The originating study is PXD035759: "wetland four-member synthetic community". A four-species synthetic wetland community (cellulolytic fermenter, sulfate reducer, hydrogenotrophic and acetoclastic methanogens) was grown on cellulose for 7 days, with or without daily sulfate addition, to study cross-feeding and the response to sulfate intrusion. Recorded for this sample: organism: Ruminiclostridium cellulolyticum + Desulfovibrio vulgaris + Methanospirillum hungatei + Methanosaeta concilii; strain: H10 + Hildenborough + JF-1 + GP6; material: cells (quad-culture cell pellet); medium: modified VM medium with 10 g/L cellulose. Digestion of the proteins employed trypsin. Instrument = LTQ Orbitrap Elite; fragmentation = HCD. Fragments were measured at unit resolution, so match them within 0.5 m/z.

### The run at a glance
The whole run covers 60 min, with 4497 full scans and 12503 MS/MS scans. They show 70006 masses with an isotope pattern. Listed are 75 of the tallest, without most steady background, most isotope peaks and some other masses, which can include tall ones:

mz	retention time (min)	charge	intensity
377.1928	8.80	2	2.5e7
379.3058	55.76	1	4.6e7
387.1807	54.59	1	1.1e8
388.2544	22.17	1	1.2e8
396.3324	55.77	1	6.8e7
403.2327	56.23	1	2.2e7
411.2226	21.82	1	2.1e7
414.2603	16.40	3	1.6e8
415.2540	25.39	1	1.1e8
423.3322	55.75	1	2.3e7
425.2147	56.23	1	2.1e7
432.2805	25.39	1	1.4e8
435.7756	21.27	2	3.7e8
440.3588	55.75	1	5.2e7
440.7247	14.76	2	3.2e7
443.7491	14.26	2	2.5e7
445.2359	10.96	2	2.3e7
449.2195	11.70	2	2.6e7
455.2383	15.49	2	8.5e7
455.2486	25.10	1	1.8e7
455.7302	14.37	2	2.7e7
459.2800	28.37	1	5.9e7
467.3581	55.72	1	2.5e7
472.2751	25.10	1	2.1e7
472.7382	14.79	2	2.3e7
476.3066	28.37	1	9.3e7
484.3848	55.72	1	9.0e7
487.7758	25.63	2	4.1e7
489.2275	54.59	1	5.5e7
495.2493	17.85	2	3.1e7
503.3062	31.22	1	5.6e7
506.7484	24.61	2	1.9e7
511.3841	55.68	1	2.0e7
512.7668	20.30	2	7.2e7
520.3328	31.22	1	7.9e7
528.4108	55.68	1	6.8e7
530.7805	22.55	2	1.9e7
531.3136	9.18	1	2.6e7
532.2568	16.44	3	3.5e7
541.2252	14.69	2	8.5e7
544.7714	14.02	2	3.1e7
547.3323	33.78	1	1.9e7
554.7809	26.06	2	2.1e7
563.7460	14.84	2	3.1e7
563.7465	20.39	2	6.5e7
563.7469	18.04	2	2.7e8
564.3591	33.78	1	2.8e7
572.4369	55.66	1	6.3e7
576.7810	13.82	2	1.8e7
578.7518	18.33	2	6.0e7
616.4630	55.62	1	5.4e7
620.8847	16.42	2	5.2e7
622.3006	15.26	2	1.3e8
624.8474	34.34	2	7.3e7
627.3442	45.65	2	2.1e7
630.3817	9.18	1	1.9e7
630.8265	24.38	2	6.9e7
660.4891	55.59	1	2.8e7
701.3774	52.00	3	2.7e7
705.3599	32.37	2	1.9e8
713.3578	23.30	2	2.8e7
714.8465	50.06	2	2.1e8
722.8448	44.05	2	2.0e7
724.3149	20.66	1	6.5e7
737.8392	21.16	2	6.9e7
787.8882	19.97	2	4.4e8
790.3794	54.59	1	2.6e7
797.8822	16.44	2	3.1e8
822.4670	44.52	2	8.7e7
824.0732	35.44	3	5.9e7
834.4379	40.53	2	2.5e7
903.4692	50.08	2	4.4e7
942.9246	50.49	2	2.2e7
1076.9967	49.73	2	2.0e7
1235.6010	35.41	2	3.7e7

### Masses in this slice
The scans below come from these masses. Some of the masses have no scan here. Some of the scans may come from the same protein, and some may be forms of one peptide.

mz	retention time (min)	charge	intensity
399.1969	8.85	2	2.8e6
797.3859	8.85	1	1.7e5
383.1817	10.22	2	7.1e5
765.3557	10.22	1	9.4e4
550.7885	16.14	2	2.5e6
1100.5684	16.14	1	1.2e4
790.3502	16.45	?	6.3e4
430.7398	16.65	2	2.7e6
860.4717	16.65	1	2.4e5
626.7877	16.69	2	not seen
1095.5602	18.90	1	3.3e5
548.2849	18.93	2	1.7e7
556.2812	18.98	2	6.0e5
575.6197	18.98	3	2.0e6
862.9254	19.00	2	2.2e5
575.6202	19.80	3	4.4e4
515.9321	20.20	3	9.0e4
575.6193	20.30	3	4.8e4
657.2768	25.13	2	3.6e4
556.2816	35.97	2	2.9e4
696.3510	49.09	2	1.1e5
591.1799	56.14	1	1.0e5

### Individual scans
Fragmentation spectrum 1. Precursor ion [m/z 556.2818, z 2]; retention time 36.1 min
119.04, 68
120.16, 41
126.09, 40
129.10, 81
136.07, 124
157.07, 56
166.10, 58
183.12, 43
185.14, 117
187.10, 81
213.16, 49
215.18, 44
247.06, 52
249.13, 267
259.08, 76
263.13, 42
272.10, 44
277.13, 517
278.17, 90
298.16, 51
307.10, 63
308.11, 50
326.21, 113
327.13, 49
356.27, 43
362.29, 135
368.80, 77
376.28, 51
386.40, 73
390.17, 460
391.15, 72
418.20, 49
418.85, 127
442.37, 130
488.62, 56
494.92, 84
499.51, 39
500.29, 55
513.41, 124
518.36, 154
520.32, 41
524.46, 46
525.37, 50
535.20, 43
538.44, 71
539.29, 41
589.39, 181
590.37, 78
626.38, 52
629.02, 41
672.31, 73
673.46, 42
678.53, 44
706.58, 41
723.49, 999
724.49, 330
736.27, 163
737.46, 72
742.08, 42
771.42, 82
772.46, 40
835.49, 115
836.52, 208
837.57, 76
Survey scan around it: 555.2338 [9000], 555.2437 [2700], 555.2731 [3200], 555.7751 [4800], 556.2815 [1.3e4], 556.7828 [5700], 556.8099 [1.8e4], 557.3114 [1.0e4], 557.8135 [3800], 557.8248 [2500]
What each peak is: {"y3+ +NTR": 390.17, "y5+ +GA": 518.36, "y6+ +A": 589.39, "y7+ +M(+15.99)": 736.27, "y8+ +V": 835.49, "b2+ +IY": 277.13, "b3+ +V": 376.28, "b8+": 836.52, "y5-H2O+": 500.29, "a2+": 249.13, "imm Y": 136.07, "y3+ iso1": 391.15, "y6+ iso1": 590.37, "y7+ iso1": 737.46, "b8+ iso1": 837.57}
Peptide matches:
- IYVM(+15.99)AGANTR 99%
Protein: Kelch repeat protein (Ccel_0108, B8I4E2)

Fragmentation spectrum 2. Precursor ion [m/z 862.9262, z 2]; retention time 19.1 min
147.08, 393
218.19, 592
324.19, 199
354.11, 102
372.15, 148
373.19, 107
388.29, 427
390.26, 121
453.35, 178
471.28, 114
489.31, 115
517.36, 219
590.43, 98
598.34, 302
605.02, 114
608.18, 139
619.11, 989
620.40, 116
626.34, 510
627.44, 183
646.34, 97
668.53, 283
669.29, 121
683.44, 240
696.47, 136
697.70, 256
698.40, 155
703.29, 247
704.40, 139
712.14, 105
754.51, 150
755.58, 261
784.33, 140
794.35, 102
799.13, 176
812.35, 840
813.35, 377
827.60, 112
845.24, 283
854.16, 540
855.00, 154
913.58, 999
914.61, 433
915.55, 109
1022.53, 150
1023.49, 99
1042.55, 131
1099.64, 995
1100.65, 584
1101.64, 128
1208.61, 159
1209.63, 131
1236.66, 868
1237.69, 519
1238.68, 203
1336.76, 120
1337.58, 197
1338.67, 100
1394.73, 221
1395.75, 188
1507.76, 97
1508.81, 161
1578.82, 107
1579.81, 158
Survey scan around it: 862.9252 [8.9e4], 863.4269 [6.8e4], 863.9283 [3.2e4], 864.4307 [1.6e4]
What each peak is: {"y1+ +K": 147.08, "y2+ +A": 218.19, "y4+ +GL": 388.29, "y5+ +E": 517.36, "y6+ +E": 646.34, "y7+ +G": 703.29, "y9+ +PL": 913.58, "y10+ +E": 1042.55, "y11+ +G": 1099.64, "y12+ +H": 1236.66, "y12++": 619.11, "y13++ +V": 668.53, "y14++ +S": 712.14, "y15++ +S": 755.58, "y16++ +S": 799.13, "y17++ +G": 827.60, "b5+": 390.26, "b6+ +V": 489.31, "b7+ +H": 626.34, "b8+ +G": 683.44, "b9+ +E": 812.35, "b11+ +PL": 1022.53, "b13+ +GE": 1208.61, "b13++": 605.02, "b14+ +E": 1337.58, "b15+ +G": 1394.73, "b16+ +L": 1507.76, "b16++": 754.51, "b17+ +A": 1578.82, "y16-NH3+": 1579.81, "b5-H2O+": 372.15, "b6-H2O+": 471.28, "b9-H2O+": 794.35, "a7+": 598.34, "precursor-H2O++": 854.16, "b7+ iso1": 627.44, "y7+ iso1": 704.40, "b9+ iso1": 813.35, "y9+ iso1": 914.61, "b11+ iso1": 1023.49, "y11+ iso1": 1100.65, "b13+ iso1": 1209.63, "y12+ iso1": 1237.69, "b14+ iso1": 1338.67, "b15+ iso1": 1395.75}
Peptide matches:
- AGSSSVHGEPLGEEGLAK 99%
Protein: Transketolase (Ccel_3415, B8I1R8)

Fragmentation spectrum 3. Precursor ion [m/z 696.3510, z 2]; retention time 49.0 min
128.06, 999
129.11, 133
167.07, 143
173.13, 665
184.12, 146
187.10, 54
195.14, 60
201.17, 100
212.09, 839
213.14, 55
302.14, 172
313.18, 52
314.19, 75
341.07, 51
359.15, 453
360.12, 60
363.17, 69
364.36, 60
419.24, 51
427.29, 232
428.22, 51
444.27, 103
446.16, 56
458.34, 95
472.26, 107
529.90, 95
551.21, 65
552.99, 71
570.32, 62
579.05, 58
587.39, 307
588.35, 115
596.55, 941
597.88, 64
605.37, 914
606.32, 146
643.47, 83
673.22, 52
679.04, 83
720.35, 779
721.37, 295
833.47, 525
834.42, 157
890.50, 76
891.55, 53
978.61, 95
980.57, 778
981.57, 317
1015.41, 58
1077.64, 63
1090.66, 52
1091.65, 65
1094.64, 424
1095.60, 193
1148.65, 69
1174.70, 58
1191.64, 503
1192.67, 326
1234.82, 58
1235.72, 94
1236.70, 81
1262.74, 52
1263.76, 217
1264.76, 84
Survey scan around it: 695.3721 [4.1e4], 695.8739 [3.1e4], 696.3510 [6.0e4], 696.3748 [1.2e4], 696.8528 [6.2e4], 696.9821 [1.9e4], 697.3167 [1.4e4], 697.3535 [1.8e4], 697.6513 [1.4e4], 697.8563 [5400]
What each peak is: {"y3+ +PAD": 302.14, "y4+ +R": 458.34, "y5+ +F": 605.37, "y6+ +D": 720.35, "y7+ +I": 833.47, "y8+ +F": 980.57, "y9+ +N": 1094.64, "y10+ +P": 1191.64, "y10++": 596.55, "b2+ +SI": 201.17, "b9+": 1090.66, "y2-H2O+": 187.10, "y9-NH3+": 1077.64, "y10-NH3+": 1174.70, "b2-NH3+": 184.12, "a2+": 173.13, "y5-H2O+ or y10-H2O++": 587.39, "y5+ iso1": 606.32, "y6+ iso1": 721.37, "y7+ iso1": 834.42, "y8+ iso1": 981.57, "y9+ iso1": 1095.60, "y10+ iso1": 1192.67}
Peptide matches:
- SIPNFIDFRPAD 99%
Protein: Transketolase (Ccel_3415, B8I1R8)

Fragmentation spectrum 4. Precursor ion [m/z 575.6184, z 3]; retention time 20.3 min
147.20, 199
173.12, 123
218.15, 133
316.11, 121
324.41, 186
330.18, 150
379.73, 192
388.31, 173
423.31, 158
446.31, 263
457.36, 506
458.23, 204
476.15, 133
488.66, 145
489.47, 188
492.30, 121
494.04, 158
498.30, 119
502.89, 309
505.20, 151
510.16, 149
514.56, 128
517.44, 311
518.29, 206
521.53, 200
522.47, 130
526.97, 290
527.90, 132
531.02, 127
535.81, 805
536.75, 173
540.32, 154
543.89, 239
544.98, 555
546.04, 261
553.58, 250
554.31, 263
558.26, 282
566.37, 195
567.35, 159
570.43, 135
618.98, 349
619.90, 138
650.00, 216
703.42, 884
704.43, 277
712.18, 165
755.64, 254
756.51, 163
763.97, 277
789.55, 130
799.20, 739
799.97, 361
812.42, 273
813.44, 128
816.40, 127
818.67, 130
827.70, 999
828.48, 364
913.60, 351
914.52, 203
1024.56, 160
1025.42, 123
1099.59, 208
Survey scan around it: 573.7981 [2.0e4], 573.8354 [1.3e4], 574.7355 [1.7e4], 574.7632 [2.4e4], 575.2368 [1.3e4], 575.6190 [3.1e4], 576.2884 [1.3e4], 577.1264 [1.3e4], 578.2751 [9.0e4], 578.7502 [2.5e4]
Same neutral mass as scan 2, in a different charge state. Recurring here: scan 2's y7+, y9+, y11+, y12++, y14++, y15++, y16++ and y17++.
What each peak is: {"y1+ +K": 147.20, "y2+ +A": 218.15, "y4+ +GL": 388.31, "y5+ +E": 517.44, "y7+ +GE": 703.42, "y8+ +L": 816.40, "y9+ +P": 913.60, "y9++": 457.36, "y11+ +GE": 1099.59, "y12++ +H": 618.98, "y14++ +SV": 712.18, "y15++ +S": 755.64, "y16++ +S": 799.20, "y17++ +G": 827.70, "b9+": 812.42, "b12++ +PLG": 540.32, "b11-H2O++": 502.89, "b10-H2O++ or y13+++": 446.31, "y7+ iso1": 704.43, "b9+ iso1": 813.44, "y9+ iso1": 914.52}
Peptide matches:
- AGSSSVHGEPLGEEGLAK 99%
Protein: Transketolase (Ccel_3415, B8I1R8)

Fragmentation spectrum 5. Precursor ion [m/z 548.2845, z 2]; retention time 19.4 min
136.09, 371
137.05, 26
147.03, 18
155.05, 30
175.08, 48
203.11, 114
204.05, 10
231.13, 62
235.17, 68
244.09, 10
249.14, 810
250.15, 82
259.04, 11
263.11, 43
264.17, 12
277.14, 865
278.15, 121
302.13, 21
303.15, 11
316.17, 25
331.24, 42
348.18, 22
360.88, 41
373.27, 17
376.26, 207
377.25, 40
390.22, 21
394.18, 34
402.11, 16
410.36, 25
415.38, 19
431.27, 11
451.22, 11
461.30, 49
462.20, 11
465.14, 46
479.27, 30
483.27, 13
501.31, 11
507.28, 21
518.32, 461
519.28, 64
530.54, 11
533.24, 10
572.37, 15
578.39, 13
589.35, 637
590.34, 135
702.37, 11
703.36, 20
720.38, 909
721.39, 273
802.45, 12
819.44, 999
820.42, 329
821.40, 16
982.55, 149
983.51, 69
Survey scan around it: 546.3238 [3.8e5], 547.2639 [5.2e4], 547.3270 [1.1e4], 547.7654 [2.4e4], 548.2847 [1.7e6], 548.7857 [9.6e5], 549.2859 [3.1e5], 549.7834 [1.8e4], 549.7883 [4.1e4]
Compared with scan 1, this peptide measures about 15.99 Da lighter. Recurring here: scan 1's b2+, b3+, y3+, y5+ and y6+. Shifted by that mass: scan 1's y7+ to 720.38, y8+ to 819.44.
What each peak is: {"y1+ +R": 175.08, "y3+ +NT": 390.22, "y4+ +A": 461.30, "y5+ +G": 518.32, "y6+ +A": 589.35, "y7+ +M": 720.38, "y7++": 360.88, "y8+ +V": 819.44, "y8++": 410.36, "y9+ +Y": 982.55, "b2+ +IY": 277.14, "b3+ +V": 376.26, "b4+ +M": 507.28, "y7-NH3+": 703.36, "a2+": 249.14, "a3+": 348.18, "a4+": 479.27, "imm Y": 136.09, "b3+ iso1": 377.25, "y4+ iso1": 462.20, "y5+ iso1": 519.28, "y6+ iso1": 590.34, "y7+ iso1": 721.39, "y9+ iso1": 983.51}
Peptide matches:
- IYVMAGANTR 99%
Protein: Kelch repeat protein (Ccel_0108, B8I4E2)

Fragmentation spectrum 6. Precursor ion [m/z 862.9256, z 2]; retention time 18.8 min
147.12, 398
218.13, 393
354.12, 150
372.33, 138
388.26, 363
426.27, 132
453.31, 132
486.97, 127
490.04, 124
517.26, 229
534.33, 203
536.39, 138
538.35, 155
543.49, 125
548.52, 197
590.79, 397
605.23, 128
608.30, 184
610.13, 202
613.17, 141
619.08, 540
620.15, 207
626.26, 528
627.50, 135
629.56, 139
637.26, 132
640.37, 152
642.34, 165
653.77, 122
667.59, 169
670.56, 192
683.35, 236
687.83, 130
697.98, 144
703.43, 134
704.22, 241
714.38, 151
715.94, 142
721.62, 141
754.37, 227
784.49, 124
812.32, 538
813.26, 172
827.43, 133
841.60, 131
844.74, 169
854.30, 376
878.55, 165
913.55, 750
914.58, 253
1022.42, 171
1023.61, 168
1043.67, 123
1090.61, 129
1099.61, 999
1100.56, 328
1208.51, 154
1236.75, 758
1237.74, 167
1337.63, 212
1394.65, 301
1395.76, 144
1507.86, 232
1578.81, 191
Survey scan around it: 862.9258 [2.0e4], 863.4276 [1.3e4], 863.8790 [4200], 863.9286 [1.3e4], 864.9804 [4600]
Same precursor as scan 2 and at about the same time. Recurring here: that scan's y4+, y5+, y7+, y9+, y11+, y12+, y12++ and y17++.
What each peak is: {"y1+ +K": 147.12, "y2+ +A": 218.13, "y4+ +GL": 388.26, "y5+ +E": 517.26, "y7+ +GE": 703.43, "y9+ +PL": 913.55, "y11+ +GE": 1099.61, "y12+ +H": 1236.75, "y12++": 619.08, "y17++": 827.43, "b7+": 626.26, "b8+ +G": 683.35, "b9+ +E": 812.32, "b11+ +PL": 1022.42, "b13+ +GE": 1208.51, "b14+ +E": 1337.63, "b15+ +G": 1394.65, "b15++": 697.98, "b16+ +L": 1507.86, "b16++": 754.37, "b17+ +A": 1578.81, "b5-H2O+": 372.33, "b7-H2O+": 608.30, "precursor-H2O++": 854.30, "b9+ iso1": 813.26, "y9+ iso1": 914.58, "y11+ iso1": 1100.56, "y12+ iso1": 1237.74, "b15+ iso1": 1395.76}
Peptide matches:
- AGSSSVHGEPLGEEGLAK 99%
Protein: Transketolase (Ccel_3415, B8I1R8)

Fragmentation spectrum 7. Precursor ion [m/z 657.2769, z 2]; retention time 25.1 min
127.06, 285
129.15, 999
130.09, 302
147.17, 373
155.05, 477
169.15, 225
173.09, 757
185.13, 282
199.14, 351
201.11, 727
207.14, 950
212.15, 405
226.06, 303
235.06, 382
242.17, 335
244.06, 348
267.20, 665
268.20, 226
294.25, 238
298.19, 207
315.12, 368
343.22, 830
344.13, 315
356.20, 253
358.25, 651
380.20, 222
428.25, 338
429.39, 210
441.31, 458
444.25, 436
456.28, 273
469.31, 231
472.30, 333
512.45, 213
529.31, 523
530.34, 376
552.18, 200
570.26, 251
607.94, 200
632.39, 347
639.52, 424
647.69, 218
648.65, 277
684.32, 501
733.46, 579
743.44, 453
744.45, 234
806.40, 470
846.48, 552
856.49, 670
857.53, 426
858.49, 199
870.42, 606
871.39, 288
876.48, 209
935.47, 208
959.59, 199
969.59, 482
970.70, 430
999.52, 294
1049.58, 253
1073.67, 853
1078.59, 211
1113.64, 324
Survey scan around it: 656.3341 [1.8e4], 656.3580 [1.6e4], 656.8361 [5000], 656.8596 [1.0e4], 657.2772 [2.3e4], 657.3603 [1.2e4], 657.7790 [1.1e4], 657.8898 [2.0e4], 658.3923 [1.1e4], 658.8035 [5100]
What each peak is: {"y1+ +K": 147.17, "y2+ +F": 294.25, "y3+ +M(+15.99)": 441.31, "y4+ +E": 570.26, "y5+ +N": 684.32, "y6+ +W": 870.42, "y7+ +E": 999.52, "y8+ +N": 1113.64, "b2+ +AE": 201.11, "b3+ +N": 315.12, "b4+ +E": 444.25, "y1-H2O+": 129.15, "y4-H2O+": 552.18, "b3-NH3+": 298.19, "a2+": 173.09, "y6+ iso1": 871.39}
Peptide matches:
- AENEWNEM(+15.99)FK 99%
Protein: Transketolase (Ccel_3415, B8I1R8)

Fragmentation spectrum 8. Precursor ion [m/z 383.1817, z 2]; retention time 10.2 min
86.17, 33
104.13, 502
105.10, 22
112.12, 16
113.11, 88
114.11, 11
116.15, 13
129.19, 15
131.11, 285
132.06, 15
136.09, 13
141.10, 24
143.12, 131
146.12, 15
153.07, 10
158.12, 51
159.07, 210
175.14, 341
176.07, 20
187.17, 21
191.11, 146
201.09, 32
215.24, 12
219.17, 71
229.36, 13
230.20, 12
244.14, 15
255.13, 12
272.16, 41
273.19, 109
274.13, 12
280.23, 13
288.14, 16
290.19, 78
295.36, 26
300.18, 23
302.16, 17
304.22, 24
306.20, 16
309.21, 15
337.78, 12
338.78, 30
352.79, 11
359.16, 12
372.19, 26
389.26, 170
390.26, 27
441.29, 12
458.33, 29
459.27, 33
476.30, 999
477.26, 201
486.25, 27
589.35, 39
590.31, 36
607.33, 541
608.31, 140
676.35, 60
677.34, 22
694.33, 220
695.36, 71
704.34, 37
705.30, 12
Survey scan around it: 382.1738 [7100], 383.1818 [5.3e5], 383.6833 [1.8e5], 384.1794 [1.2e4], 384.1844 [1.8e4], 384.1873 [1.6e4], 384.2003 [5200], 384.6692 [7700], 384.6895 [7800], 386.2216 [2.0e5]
What each peak is: {"y1+ +R": 175.14, "y3+ +VD": 389.26, "y4+ +S": 476.30, "y5+ +M": 607.33, "y5++": 304.22, "y6+ +S": 694.33, "b2+ +AS": 159.07, "y1-NH3+": 158.12, "y2-NH3+": 273.19, "y3-NH3+": 372.19, "y5-H2O+": 589.35, "y6-H2O+": 676.35, "b2-H2O+": 141.10, "a2+": 131.11, "imm M": 104.13, "y3+ iso1": 390.26, "y4+ iso1": 477.26, "y5+ iso1": 608.31, "y6+ iso1": 695.36}
Peptide matches:
- ASMSVDR 99%
Protein: Kelch repeat protein (Ccel_0108, B8I4E2)

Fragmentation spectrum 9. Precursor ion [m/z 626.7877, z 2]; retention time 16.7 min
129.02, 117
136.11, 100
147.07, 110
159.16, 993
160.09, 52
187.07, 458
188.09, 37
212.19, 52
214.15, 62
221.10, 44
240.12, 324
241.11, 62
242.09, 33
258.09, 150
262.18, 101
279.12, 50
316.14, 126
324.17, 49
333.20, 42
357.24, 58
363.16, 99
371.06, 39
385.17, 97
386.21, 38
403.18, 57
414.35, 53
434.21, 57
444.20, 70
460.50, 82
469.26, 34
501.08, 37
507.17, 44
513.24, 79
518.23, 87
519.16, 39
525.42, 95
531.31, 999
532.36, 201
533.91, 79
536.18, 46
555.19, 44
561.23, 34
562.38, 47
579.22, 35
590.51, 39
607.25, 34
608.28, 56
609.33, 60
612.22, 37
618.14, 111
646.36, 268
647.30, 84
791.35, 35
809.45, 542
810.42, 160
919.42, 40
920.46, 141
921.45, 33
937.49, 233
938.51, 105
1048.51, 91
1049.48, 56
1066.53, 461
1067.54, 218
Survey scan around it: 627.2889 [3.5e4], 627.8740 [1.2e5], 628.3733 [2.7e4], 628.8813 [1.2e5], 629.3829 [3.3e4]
What each peak is: {"y1+ +K": 147.07, "y2+ +D": 262.18, "y3+ +T": 363.16, "y4+ +A": 434.21, "y5+ +P": 531.31, "y6+ +D": 646.36, "y7+ +Y": 809.45, "y8+ +Q": 937.49, "y8++": 469.26, "y9+ +E": 1066.53, "y9++": 533.91, "b2+ +SV": 187.07, "b3+ +E": 316.14, "b4+ +Q": 444.20, "b5+ +Y": 607.25, "y5-H2O+": 513.24, "y8-H2O+": 919.42, "y8-NH3+": 920.46, "y9-H2O+": 1048.51, "a2+": 159.16, "precursor-H2O++": 618.14, "imm Y": 136.11, "y5+ iso1": 532.36, "y6+ iso1": 647.30, "y7+ iso1": 810.42, "y8-NH3+ iso1": 921.45, "y8+ iso1": 938.51, "y9+ iso1": 1067.54}
Peptide matches:
- SVEQYDPATDK 99%
Protein: Kelch repeat protein (Ccel_0108, B8I4E2)

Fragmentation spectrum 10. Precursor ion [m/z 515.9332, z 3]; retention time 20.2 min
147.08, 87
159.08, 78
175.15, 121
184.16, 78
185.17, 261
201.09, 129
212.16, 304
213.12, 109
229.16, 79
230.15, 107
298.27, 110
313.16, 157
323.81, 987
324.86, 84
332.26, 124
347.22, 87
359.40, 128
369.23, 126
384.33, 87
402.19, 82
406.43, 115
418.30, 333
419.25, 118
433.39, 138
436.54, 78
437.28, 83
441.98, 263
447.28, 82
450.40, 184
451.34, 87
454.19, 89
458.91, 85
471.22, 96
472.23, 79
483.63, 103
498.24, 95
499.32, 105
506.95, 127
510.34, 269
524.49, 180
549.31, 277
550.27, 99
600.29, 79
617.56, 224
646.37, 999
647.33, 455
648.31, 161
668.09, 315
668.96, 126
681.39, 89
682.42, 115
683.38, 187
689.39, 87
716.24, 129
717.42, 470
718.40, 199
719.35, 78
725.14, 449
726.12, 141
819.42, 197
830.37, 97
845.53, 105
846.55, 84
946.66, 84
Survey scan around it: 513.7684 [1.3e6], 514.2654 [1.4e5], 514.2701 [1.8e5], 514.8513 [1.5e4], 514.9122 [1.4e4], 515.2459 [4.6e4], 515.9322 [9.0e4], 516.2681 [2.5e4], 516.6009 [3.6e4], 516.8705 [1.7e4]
What each peak is: {"y1+ +R": 175.15, "y3+ +TA": 347.22, "y4+ +A": 418.30, "y5+ +M": 549.31, "y6+ +P": 646.37, "y6++": 323.81, "y7+ +A": 717.42, "y7++": 359.40, "y8+ +K": 845.53, "y9+ +T": 946.66, "y10++ +T": 524.49, "y11++ +W": 617.56, "y12++ +T": 668.09, "y13++ +N": 725.14, "b2+ +PN": 212.16, "b3+ +T": 313.16, "y2-NH3+": 229.16, "b6-H2O+": 683.38, "a2+": 184.16, "a4+": 471.22, "b4+ or b9++": 499.32, "imm W": 159.08, "y4+ iso1": 419.25, "y5+ iso1": 550.27, "y6+ iso1": 647.33, "y7+ iso1": 718.40}
Peptide matches:
- PNTWTTKAPMATAR 99%
Protein: Kelch repeat protein (Ccel_0108, B8I4E2)

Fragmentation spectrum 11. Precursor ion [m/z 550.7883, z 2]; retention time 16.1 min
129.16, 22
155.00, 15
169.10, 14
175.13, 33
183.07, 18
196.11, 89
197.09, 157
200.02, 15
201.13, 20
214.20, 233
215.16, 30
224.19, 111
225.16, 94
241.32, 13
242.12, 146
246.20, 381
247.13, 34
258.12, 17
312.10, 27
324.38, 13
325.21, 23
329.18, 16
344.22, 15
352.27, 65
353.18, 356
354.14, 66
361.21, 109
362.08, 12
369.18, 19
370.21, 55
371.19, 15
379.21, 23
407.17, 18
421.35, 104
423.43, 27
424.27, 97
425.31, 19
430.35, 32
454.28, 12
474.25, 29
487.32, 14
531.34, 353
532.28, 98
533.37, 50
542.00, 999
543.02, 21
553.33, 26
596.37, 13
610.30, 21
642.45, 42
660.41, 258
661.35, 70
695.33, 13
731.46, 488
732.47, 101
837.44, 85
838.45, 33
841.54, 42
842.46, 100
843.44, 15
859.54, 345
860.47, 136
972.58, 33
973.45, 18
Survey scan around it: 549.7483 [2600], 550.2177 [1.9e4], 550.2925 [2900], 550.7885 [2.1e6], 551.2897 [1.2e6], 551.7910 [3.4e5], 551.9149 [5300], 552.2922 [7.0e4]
What each peak is: {"y1+ +R": 175.13, "y2+ +A": 246.20, "y3+ +D": 361.21, "y4+ +I": 474.25, "y5+ +G": 531.34, "y6+ +E": 660.41, "y7+ +A": 731.46, "y8+ +Q": 859.54, "y8++": 430.35, "y9+ +L": 972.58, "b2+ +QL": 242.12, "b3+ +Q": 370.21, "y6-H2O+": 642.45, "y8-H2O+": 841.54, "y8-NH3+": 842.46, "y8-H2O++": 421.35, "b2-H2O+": 224.19, "b3-H2O+": 352.27, "b3-NH3+": 353.18, "b4-NH3+": 424.27, "b5-NH3+": 553.33, "b6-NH3+": 610.30, "b8-H2O+": 837.44, "a2+": 214.20, "precursor-H2O++": 542.00, "b3-NH3+ iso1": 354.14, "y3+ iso1": 362.08, "b3+ iso1": 371.19, "b4-NH3+ iso1": 425.31, "y5+ iso1": 532.28, "y6+ iso1": 661.35, "y7+ iso1": 732.47, "y8-NH3+ iso1": 843.44, "y8+ iso1": 860.47, "y9+ iso1": 973.45}
Peptide matches:
- QLQAEGIDAR 99%
Protein: Transketolase (Ccel_3415, B8I1R8)

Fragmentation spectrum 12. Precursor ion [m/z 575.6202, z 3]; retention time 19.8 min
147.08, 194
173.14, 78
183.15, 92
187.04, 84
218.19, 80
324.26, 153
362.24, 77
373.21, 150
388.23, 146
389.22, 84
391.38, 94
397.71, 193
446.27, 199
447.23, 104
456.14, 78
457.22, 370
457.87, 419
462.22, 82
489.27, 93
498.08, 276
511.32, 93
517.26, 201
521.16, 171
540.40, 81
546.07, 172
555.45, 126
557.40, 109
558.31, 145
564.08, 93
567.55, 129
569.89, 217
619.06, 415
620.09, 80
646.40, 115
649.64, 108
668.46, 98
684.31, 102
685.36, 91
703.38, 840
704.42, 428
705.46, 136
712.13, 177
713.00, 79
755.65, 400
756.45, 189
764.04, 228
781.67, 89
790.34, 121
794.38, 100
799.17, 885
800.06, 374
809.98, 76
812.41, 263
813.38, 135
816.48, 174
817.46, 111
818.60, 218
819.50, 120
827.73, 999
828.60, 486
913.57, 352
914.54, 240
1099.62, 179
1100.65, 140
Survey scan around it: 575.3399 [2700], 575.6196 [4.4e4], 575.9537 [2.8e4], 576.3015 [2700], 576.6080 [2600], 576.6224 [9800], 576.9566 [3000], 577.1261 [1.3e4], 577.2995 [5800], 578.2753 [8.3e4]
Same neutral mass as scan 2, at another charge. Recurring here: that scan's y9+, y11+, y12++, y13++, y14++, y15++, y16++ and y17++.
What each peak is: {"y1+ +K": 147.08, "y2+ +A": 218.19, "y4+ +GL": 388.23, "y5+ +E": 517.26, "y6+ +E": 646.40, "y7+ +G": 703.38, "y8+ +L": 816.48, "y9+ +P": 913.57, "y9++": 457.22, "y11+ +GE": 1099.62, "y12++ +H": 619.06, "y13++ +V": 668.46, "y14++ +S": 712.13, "y15++ +S": 755.65, "y16++ +S": 799.17, "y17++ +G": 827.73, "b6+": 489.27, "b9+ +HGE": 812.41, "b12++ +PLG": 540.40, "y17-H2O++": 818.60, "b9-H2O+": 794.38, "b9-H2O++": 397.71, "a5+": 362.24, "b10-H2O++ or y13+++": 446.27, "precursor-H2O+++": 569.89, "y7+ iso1": 704.42, "b9+ iso1": 813.38, "y8+ iso1": 817.46, "y9+ iso1": 914.54, "y11+ iso1": 1100.65}
Peptide matches:
- AGSSSVHGEPLGEEGLAK 99%
Protein: Transketolase (Ccel_3415, B8I1R8)

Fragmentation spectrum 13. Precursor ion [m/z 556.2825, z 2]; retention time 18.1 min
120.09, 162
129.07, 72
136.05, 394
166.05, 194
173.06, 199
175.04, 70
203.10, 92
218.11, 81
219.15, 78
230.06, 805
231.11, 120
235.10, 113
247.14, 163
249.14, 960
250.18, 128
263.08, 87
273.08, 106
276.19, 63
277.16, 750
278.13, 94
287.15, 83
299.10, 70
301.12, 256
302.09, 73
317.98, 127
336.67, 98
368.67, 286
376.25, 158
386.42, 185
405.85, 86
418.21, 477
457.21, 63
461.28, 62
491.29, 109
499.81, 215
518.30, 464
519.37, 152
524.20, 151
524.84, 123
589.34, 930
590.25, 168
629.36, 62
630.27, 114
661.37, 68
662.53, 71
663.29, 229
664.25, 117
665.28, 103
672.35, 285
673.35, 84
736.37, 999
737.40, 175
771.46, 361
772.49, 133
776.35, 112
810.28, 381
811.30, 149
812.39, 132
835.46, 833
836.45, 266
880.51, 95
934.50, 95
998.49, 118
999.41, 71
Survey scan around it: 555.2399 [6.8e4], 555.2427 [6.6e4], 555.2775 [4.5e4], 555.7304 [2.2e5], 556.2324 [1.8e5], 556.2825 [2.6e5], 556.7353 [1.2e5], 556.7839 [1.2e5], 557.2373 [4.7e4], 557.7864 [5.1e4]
Same precursor as scan 1, but 18 min earlier. The peaks in common include that scan's b2+, b3+, y5+, y6+, y7+ and y8+.
What each peak is: {"y1+ +R": 175.04, "y2+ +T": 276.19, "y4+ +AN": 461.28, "y5+ +G": 518.30, "y6+ +A": 589.34, "y7+ +M(+15.99)": 736.37, "y7++": 368.67, "y8+ +V": 835.46, "y8++": 418.21, "y9+ +Y": 998.49, "y9++": 499.81, "b2+ +IY": 277.16, "b3+ +V": 376.25, "a2+": 249.14, "imm Y": 136.05, "y5+ iso1": 519.37, "y6+ iso1": 590.25, "y7+ iso1": 737.40, "y9+ iso1": 999.41}
Peptide matches:
- IYVM(+15.99)AGANTR 99%
Protein: Kelch repeat protein (Ccel_0108, B8I4E2)

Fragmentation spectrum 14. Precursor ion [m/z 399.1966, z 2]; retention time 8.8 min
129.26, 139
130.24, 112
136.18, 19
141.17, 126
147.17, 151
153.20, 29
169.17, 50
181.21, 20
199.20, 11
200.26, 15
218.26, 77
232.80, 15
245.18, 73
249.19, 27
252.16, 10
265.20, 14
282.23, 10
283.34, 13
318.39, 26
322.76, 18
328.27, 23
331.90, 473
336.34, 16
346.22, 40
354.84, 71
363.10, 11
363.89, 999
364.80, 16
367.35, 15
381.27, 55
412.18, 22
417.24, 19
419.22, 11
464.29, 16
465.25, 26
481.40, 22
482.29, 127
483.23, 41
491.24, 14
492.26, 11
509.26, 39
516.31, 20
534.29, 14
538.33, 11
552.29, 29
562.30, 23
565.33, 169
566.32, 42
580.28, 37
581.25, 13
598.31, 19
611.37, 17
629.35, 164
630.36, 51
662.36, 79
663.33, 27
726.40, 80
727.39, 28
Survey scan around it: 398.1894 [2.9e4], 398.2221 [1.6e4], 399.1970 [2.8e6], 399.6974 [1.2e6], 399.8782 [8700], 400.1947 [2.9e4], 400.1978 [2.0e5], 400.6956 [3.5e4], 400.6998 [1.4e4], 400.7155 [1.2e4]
What each peak is: {"y1+ +K": 147.17, "y2+ +A": 218.26, "y3+ +Y": 381.27, "y4+ +T": 482.29, "y5+ +M(+15.99)": 629.35, "y6+ +P": 726.40, "y6++": 363.89, "b2+ +AP": 169.17, "b5+ +M(+15.99)TY": 580.28, "y1-H2O+": 129.26, "y4-NH3+": 465.25, "b5-H2O+": 562.30, "a2+": 141.17, "a5+": 552.29, "y4+ iso1": 483.23, "b5+ iso1": 581.25, "y5+ iso1": 630.36, "y6+ iso1": 727.39}
Peptide matches:
- APM(+15.99)TYAK 99%
Protein: Kelch repeat protein (Ccel_0108, B8I4E2)

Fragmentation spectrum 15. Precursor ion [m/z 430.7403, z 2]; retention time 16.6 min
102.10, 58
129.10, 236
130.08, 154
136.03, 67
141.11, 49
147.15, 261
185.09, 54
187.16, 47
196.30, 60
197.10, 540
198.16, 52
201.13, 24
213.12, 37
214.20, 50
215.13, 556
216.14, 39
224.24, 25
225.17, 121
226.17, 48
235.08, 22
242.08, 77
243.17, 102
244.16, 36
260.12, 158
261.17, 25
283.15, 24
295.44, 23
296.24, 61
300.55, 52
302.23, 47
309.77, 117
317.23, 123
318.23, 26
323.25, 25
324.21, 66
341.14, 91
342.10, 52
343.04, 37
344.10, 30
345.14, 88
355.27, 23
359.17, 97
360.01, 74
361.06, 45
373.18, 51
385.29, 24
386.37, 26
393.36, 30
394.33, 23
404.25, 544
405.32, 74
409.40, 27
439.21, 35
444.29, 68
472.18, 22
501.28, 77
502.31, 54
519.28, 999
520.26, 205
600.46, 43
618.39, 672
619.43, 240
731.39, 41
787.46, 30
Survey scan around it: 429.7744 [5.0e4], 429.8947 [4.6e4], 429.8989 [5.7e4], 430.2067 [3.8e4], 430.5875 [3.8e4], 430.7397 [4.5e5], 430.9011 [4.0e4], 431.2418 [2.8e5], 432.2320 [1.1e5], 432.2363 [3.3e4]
What each peak is: {"y1+ +K": 147.15, "y3+ +GI": 317.23, "y4+ +S": 404.25, "y5+ +D": 519.28, "y6+ +V": 618.39, "y6++": 309.77, "y7+ +L": 731.39, "b2+ +EL": 243.17, "y1-H2O+": 129.10, "y5-H2O+": 501.28, "b2-H2O+": 225.17, "b3-H2O+": 324.21, "b4-H2O+": 439.21, "a1+": 102.10, "a2+": 215.13, "y2+ or y5++": 260.12, "y4+ iso1": 405.32, "y5+ iso1": 520.26, "y6+ iso1": 619.43}
Peptide matches:
- ELVDSGIK 99%
Protein: Transketolase (Ccel_3415, B8I1R8)

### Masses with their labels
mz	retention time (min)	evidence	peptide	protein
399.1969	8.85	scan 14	APM(+15.99)TYAK	Kelch repeat protein (B8I4E2)
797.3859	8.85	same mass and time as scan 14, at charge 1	APM(+15.99)TYAK	Kelch repeat protein (B8I4E2)
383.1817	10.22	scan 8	ASMSVDR	Kelch repeat protein (B8I4E2)
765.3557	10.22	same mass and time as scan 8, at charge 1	ASMSVDR	Kelch repeat protein (B8I4E2)
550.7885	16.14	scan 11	QLQAEGIDAR	Transketolase (B8I1R8)
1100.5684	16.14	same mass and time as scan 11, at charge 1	QLQAEGIDAR	Transketolase (B8I1R8)
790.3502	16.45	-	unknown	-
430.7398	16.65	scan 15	ELVDSGIK	Transketolase (B8I1R8)
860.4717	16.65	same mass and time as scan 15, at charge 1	ELVDSGIK	Transketolase (B8I1R8)
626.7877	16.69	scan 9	SVEQYDPATDK	Kelch repeat protein (B8I4E2)
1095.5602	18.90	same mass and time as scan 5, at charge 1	IYVMAGANTR	Kelch repeat protein (B8I4E2)
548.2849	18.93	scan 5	IYVMAGANTR	Kelch repeat protein (B8I4E2)
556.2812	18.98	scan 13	IYVM(+15.99)AGANTR	Kelch repeat protein (B8I4E2)
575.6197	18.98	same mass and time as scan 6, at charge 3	AGSSSVHGEPLGEEGLAK	Transketolase (B8I1R8)
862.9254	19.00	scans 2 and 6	AGSSSVHGEPLGEEGLAK	Transketolase (B8I1R8)
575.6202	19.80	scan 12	AGSSSVHGEPLGEEGLAK	Transketolase (B8I1R8)
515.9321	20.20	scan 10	PNTWTTKAPMATAR	Kelch repeat protein (B8I4E2)
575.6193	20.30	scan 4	AGSSSVHGEPLGEEGLAK	Transketolase (B8I1R8)
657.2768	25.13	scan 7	AENEWNEM(+15.99)FK	Transketolase (B8I1R8)
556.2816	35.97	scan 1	IYVM(+15.99)AGANTR	Kelch repeat protein (B8I4E2)
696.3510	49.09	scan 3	SIPNFIDFRPAD	Transketolase (B8I1R8)
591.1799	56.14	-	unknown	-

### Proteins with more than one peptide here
- Scans 1, 5, 8, 9, 10, 13 and 14: 5 peptides of Kelch repeat protein (Ccel_0108, B8I4E2). These scans cover residues 31-44, 71-81, 86-92, 177-183 and 242-251 of its 445 residues.
- Scans 2, 3, 4, 6, 7, 11, 12 and 15: 5 peptides of Transketolase (Ccel_3415, B8I1R8). These scans cover residues 255-272, 297-314, 483-494 and 567-576 of its 662 residues.